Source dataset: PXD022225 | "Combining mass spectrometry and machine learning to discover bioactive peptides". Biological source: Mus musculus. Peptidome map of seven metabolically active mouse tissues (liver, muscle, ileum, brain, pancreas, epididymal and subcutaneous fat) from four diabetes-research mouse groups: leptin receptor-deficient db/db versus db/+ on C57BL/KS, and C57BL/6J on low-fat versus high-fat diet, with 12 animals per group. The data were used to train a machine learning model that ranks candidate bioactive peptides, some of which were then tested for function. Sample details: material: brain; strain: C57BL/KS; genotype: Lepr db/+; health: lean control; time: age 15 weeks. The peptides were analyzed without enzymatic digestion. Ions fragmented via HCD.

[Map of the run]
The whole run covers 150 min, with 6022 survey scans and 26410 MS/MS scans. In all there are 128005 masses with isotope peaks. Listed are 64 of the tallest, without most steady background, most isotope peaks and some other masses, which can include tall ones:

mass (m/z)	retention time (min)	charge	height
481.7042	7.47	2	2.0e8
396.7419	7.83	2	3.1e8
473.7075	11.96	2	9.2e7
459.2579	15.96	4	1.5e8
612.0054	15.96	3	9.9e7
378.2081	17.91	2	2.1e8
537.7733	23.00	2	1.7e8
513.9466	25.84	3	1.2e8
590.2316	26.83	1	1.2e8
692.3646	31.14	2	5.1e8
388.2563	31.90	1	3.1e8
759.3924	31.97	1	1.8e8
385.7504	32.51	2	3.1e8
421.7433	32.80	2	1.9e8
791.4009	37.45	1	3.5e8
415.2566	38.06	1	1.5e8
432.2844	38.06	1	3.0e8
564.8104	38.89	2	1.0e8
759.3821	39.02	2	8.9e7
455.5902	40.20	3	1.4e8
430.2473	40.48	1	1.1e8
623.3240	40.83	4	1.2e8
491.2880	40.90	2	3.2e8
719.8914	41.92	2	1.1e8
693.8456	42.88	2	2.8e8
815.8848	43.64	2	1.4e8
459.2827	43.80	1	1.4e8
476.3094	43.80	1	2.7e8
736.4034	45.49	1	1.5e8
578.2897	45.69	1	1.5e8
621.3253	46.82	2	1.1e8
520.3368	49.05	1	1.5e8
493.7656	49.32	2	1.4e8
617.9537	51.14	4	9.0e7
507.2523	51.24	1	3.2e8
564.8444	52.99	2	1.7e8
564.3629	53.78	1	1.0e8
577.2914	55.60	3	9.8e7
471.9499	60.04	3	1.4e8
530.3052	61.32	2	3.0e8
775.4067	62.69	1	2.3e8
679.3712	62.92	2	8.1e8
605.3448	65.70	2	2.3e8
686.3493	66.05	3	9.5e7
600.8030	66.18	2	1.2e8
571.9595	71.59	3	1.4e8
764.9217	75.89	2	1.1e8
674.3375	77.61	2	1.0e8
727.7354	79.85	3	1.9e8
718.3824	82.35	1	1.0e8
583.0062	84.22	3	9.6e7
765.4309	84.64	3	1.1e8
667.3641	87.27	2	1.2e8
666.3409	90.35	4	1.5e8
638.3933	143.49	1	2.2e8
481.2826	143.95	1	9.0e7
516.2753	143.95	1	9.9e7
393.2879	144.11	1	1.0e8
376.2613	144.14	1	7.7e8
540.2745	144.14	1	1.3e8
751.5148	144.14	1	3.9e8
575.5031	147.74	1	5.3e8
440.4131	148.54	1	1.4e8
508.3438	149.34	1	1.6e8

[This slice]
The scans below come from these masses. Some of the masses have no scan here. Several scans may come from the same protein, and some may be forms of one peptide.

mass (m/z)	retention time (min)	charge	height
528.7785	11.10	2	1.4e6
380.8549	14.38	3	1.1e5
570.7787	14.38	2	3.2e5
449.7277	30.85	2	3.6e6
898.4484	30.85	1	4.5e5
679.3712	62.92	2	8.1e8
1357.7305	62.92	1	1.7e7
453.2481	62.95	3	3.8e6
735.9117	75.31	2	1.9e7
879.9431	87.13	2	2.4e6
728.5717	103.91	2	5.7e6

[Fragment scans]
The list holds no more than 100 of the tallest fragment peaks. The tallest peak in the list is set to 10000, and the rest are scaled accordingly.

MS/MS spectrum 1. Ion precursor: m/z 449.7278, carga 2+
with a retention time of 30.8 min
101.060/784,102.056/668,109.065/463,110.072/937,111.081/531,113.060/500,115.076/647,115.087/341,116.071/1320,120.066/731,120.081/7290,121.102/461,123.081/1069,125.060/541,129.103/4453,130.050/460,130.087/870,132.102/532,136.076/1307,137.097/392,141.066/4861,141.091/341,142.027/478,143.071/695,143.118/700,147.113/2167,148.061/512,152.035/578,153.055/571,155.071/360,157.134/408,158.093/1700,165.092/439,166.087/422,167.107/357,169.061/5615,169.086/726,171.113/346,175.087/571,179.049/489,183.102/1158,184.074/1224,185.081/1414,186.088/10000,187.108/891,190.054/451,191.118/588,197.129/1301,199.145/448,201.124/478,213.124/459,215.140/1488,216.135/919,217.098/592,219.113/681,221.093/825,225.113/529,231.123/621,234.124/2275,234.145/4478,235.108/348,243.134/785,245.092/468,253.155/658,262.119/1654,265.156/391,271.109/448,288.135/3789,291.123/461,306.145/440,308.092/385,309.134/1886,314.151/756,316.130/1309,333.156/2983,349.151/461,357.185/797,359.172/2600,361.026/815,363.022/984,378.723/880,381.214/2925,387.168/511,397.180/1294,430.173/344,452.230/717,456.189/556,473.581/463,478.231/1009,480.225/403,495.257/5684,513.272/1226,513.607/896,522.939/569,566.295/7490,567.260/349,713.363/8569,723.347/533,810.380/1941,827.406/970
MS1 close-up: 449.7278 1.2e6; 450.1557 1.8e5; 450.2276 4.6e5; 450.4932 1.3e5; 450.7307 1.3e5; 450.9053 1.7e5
Candidate: ANFANFSK (firm, 99%)
Protein: Clathrin interactor 1 (Clint1, Q99KN9)
Annotation: 120.081: F immonium; 129.103: y1-H2O; 130.087: y1-NH3; 147.113: y1; 158.093: a2; 169.061: b2-NH3; 186.088: b2; 191.118: internal FA-CO; 216.135: y2-H2O; 217.098: internal FS-H2O; 219.113: internal FA; 234.124: internal NF-CO; 234.145: y2; 235.108: internal FS; 262.119: internal NF; 316.130: b3-NH3; 333.156: b3; 349.151: internal NFS; 357.185: y6²⁺; 381.214: y3; 387.168: b4-NH3; 478.231: y4-NH3; 480.225: internal FANF; 495.257: y4; 566.295: y5; 713.363: y6; 810.380: y7-NH3; 827.406: y7

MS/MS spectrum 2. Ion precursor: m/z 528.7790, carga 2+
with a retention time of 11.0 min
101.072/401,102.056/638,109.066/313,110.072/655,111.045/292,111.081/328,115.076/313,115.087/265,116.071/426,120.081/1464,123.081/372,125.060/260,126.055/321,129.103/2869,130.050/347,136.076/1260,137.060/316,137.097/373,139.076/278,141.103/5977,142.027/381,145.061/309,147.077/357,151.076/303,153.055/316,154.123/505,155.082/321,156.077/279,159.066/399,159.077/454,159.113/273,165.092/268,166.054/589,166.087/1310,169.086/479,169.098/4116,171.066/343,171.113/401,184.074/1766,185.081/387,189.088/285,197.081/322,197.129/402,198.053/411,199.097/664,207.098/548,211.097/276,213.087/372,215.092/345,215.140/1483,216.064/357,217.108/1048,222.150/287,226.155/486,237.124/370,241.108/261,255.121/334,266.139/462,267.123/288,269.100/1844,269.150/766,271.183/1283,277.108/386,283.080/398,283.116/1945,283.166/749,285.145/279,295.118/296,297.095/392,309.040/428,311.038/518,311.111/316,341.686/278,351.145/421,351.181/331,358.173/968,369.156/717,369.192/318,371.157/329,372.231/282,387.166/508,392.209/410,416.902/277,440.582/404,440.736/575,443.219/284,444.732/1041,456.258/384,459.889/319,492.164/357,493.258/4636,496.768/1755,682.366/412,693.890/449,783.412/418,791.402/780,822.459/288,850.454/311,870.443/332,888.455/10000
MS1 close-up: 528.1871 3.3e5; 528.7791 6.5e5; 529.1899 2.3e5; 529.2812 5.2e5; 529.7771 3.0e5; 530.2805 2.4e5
Candidate: none found

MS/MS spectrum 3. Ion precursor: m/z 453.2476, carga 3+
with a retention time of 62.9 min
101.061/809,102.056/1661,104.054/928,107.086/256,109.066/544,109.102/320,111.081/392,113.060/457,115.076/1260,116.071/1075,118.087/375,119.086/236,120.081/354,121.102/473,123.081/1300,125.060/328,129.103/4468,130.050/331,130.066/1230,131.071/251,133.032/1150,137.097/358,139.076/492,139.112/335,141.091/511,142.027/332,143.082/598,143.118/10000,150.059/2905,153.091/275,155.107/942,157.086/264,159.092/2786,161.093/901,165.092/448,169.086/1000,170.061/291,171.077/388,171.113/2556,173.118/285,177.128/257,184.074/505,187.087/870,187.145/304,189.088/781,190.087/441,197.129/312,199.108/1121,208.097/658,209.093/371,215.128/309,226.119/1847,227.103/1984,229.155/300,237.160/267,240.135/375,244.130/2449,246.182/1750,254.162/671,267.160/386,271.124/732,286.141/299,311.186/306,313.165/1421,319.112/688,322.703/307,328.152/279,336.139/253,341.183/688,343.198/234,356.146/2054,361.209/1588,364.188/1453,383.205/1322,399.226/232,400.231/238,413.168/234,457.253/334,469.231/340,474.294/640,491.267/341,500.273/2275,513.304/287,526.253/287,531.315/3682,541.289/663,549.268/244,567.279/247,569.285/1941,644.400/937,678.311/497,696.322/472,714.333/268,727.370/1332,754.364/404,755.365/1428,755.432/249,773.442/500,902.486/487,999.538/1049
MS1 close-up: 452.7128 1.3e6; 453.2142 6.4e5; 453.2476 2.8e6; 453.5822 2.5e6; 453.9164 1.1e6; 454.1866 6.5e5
Candidate: GISTPEELGLDKV (firm, 99%)
Protein: Cytochrome c oxidase subunit 5A, mitochondrial (Cox5a, P12787)
Annotation: 102.056: E immonium; 118.087: y1; 143.118: a2; 171.113: b2; 229.155: y2-NH3; 240.135: b3-H2O; 246.182: y2; 286.141: internal STP; 322.703: y6²⁺; 328.152: internal TPE; 341.183: b4-H2O; 343.198: y3-H2O; 356.146: internal PEE; 361.209: y3; 399.226: internal ISTP; 469.231: internal PEEL; 474.294: y4; 491.267: y9-H2O²⁺; 500.273: y9²⁺; 513.304: y5-H2O; 526.253: internal PEELG; 531.315: y5; 567.279: b6-H2O; 644.400: y6; 696.322: b7-H2O; 714.333: b7; 755.432: y7-H2O; 773.442: y7; 902.486: y8; 999.538: y9

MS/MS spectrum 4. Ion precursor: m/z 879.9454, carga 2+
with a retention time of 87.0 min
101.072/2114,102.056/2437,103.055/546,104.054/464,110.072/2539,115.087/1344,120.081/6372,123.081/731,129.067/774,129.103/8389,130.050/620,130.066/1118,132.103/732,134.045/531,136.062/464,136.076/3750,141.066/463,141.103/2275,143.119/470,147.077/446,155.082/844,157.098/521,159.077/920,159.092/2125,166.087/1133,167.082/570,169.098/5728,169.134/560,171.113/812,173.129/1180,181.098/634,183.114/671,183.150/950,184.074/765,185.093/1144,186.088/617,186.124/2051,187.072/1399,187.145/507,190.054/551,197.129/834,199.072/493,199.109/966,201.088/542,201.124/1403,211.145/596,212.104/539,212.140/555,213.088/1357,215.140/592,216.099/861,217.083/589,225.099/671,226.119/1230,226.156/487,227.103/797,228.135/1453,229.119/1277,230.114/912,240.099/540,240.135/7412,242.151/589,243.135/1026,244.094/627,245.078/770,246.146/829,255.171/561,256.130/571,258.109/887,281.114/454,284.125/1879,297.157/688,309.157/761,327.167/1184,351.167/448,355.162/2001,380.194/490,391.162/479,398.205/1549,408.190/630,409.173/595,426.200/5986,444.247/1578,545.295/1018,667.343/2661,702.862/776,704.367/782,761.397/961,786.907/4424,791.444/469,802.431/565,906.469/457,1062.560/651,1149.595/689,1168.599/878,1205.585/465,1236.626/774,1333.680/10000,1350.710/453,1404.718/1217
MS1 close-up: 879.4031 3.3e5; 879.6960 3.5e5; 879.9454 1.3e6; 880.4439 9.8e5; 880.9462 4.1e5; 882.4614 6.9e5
Candidate: GEPAAPSSGVDRLLQDF (firm, 99%)
Protein: Low-density lipoprotein receptor-related protein 11 (Lrp11, Q8CB67)
Annotation: 101.072: Q immonium; 102.056: E immonium; 120.081: F immonium; 159.077: a2; 166.087: y1; 187.072: b2; 240.135: internal PAA; 256.130: a3; 281.114: y2; 284.125: b3; 327.167: a4; 355.162: b4; 391.162: y3-H2O; 398.205: a5; 408.190: b5-H2O; 409.173: y3; 426.200: b5; 667.343: y12²⁺; 702.862: y13²⁺; 786.907: y15²⁺; 791.444: y6; 906.469: y7; 1062.560: y9; 1149.595: y10; 1236.626: y11; 1333.680: y12; 1350.710: b14; 1404.718: y13

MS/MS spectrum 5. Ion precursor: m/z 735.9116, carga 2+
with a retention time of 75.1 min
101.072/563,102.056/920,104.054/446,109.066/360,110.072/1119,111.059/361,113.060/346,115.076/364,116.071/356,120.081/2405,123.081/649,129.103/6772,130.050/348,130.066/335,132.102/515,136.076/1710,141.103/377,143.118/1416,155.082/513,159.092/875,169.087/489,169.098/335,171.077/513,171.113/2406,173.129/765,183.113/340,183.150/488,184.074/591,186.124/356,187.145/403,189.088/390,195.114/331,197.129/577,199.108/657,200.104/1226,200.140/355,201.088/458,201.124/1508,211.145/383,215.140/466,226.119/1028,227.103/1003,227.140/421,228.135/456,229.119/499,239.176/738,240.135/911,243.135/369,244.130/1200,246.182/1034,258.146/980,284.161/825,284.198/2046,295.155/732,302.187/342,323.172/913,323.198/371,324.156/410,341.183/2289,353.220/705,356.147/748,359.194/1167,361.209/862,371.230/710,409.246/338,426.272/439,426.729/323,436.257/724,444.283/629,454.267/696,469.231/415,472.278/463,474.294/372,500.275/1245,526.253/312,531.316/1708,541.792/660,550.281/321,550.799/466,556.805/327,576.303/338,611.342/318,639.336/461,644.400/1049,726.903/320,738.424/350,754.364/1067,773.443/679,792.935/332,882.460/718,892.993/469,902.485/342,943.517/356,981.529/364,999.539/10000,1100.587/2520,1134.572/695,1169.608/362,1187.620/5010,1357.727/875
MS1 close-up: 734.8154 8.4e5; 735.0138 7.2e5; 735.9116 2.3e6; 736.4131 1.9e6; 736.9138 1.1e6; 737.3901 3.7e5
Compared with scan 3, the neutral mass is about 113.09 Da heavier. Recurring here: scan 3's y3, y4, y5, y6, y7, y8, y9 and y9²⁺. Moved by the same mass: that scan's b2 to 284.198 (b3 here).
Candidate: LGISTPEELGLDKV (firm, 99%)
Protein: Cytochrome c oxidase subunit 5A, mitochondrial (Cox5a, P12787)
Annotation: 102.056: E immonium; 143.118: a2; 171.077: internal ST-H2O; 171.113: b2; 173.129: internal IS-CO; 183.113: internal IS-H2O; 189.088: internal ST; 199.108: internal TP; 201.124: internal IS; 215.140: internal EL-CO; 227.103: internal PE; 229.119: internal LD; 240.135: internal GIS-H2O; 243.135: internal EL; 244.130: internal DK; 246.182: y2; 258.146: internal GIS; 284.198: b3; 353.220: b4-H2O; 356.147: internal PEE; 359.194: internal GIST; 361.209: y3; 371.230: b4; 444.283: a5; 454.267: b5-H2O; 469.231: internal PEEL; 472.278: b5; 474.294: y4; 500.275: y9²⁺; 526.253: internal PEELG; 531.316: y5; 541.792: y10-H2O²⁺; 550.799: y10²⁺; 639.336: internal PEELGL; 644.400: y6; 726.903: p-H2O²⁺; 773.443: y7; 902.485: y8; 981.529: y9-H2O; 999.539: y9; 1100.587: y10; 1169.608: y11-H2O; 1187.620: y11; 1357.727: y13

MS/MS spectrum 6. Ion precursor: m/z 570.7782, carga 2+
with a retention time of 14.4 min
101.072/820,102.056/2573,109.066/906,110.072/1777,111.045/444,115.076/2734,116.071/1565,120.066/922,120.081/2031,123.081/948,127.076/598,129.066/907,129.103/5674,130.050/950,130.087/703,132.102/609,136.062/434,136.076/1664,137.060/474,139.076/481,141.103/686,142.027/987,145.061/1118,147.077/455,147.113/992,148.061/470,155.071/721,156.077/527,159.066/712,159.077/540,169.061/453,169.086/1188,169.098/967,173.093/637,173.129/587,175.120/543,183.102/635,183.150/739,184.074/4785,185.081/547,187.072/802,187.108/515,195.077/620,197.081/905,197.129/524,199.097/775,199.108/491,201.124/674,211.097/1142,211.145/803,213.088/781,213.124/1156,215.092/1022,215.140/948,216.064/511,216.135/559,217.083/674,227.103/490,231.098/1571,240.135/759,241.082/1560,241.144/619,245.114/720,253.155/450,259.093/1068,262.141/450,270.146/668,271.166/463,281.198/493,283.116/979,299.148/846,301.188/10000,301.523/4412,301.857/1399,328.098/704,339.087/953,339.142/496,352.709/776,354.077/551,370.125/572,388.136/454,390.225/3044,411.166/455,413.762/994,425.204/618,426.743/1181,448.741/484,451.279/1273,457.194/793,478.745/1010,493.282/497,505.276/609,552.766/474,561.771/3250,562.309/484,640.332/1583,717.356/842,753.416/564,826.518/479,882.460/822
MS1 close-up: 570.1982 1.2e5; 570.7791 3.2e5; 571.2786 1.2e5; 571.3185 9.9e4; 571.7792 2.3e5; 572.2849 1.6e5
Candidate: EEEISKYDK (firm, 99%)
Protein: 2-oxoglutarate dehydrogenase complex component E1 (Ogdh, Q60597)
Annotation: 102.056: a1; 129.103: y1-H2O; 130.087: y1-NH3; 136.076: Y immonium; 147.113: y1; 231.098: a2; 241.082: b2-H2O; 245.114: y2-NH3; 259.093: b2; 262.141: y2; 370.125: b3-H2O; 388.136: b3; 425.204: y3; 561.771: p-H2O²⁺; 640.332: y5; 753.416: y6; 882.460: y7

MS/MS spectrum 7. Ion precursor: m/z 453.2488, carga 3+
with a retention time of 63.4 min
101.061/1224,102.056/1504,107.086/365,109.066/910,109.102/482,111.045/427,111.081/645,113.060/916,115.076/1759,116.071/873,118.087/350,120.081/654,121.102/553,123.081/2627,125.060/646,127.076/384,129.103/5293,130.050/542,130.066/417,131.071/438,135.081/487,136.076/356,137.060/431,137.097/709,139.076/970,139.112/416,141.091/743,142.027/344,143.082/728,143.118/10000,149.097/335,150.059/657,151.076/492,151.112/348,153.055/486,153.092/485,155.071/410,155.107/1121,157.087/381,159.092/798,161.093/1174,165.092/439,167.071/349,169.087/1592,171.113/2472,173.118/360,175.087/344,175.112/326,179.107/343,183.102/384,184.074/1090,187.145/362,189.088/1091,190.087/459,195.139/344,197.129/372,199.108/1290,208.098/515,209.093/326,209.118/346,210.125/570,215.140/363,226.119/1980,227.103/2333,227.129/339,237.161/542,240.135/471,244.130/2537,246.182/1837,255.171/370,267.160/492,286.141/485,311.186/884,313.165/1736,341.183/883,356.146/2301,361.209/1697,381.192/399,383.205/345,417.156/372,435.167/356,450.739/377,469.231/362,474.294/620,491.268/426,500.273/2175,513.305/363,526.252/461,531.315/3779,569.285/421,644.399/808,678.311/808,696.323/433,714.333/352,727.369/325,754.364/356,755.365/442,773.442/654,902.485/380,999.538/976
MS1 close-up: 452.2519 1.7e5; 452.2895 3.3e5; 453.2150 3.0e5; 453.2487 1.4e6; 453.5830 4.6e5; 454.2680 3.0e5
Same precursor as scan 3. Recurring here: scan 3's y3, y4, y5, y6, y7, y8, y9 and y9²⁺.
Candidate: GISTPEELGLDKV (firm, 99%)
Protein: Cytochrome c oxidase subunit 5A, mitochondrial (Cox5a, P12787)
Annotation: 102.056: E immonium; 118.087: y1; 143.118: a2; 171.113: b2; 240.135: b3-H2O; 246.182: y2; 286.141: internal STP; 341.183: b4-H2O; 356.146: internal PEE; 361.209: y3; 469.231: internal PEEL; 474.294: y4; 491.268: y9-H2O²⁺; 500.273: y9²⁺; 513.305: y5-H2O; 526.252: internal PEELG; 531.315: y5; 644.399: y6; 696.323: b7-H2O; 714.333: b7; 773.442: y7; 902.485: y8; 999.538: y9

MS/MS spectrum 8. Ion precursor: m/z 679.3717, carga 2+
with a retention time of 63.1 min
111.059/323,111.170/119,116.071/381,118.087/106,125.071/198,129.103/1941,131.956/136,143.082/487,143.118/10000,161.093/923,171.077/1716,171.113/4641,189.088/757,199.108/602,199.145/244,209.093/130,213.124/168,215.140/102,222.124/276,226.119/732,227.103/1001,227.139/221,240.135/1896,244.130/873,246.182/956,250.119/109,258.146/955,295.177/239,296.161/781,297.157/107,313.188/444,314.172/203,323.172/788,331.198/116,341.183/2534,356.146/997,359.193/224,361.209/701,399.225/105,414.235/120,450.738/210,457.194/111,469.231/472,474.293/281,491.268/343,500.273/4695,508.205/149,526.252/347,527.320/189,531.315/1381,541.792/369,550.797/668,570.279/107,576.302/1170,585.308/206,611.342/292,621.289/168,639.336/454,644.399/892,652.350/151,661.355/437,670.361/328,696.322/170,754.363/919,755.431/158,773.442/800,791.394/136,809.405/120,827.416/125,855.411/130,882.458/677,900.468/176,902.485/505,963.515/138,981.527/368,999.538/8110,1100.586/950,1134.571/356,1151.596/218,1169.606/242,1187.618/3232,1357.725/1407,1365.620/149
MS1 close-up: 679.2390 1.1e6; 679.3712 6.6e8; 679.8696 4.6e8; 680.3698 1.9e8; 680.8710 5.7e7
Same neutral mass as scan 7, at another charge and at about the same time. Recurring here: that scan's y3, y4, y5, y6, y7, y8, y9 and y9²⁺.
Candidate: GISTPEELGLDKV (firm, 99%)
Protein: Cytochrome c oxidase subunit 5A, mitochondrial (Cox5a, P12787)
Annotation: 118.087: y1; 143.118: a2; 161.093: internal ST-CO; 171.077: internal ST-H2O; 171.113: b2; 189.088: internal ST; 199.108: internal TP; 209.093: internal PE-H2O; 227.103: internal PE; 240.135: b3-H2O; 244.130: internal DK; 246.182: y2; 258.146: b3; 331.198: a4; 341.183: b4-H2O; 356.146: internal PEE; 359.193: b4; 361.209: y3; 399.225: internal ISTP; 414.235: internal GLDK; 457.194: internal TPEE; 469.231: internal PEEL; 474.293: y4; 491.268: y9-H2O²⁺; 500.273: y9²⁺; 526.252: internal PEELG; 531.315: y5; 541.792: y10-H2O²⁺; 550.797: y10²⁺; 585.308: y11-H2O²⁺; 639.336: internal PEELGL; 644.399: y6; 670.361: p-H2O²⁺; 696.322: b7-H2O; 755.431: y7-H2O; 773.442: y7; 809.405: b8-H2O; 827.416: b8; 902.485: y8; 981.527: y9-H2O; 999.538: y9; 1100.586: y10; 1169.606: y11-H2O; 1187.618: y11; 1357.725: p

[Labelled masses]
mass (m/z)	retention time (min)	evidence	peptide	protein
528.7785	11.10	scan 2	unassigned	-
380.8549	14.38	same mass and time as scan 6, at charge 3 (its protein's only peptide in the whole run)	EEEISKYDK	Ogdh (rests on one peptide)
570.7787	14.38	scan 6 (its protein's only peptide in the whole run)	EEEISKYDK	Ogdh (rests on one peptide)
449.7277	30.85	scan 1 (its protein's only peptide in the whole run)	ANFANFSK	Clint1 (rests on one peptide)
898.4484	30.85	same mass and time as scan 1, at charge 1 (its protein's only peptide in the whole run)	ANFANFSK	Clint1 (rests on one peptide)
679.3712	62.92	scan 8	GISTPEELGLDKV	Cox5a
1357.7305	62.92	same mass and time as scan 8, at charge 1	GISTPEELGLDKV	Cox5a
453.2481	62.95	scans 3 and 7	GISTPEELGLDKV	Cox5a
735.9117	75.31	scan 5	LGISTPEELGLDKV	Cox5a
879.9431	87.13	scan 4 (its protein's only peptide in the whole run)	GEPAAPSSGVDRLLQDF	Lrp11 (rests on one peptide)
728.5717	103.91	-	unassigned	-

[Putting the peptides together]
- Scans 3, 5, 7 and 8: 2 peptides of Cytochrome c oxidase subunit 5A, mitochondrial (Cox5a, P12787). These scans cover residues 133-146 of its 146 residues.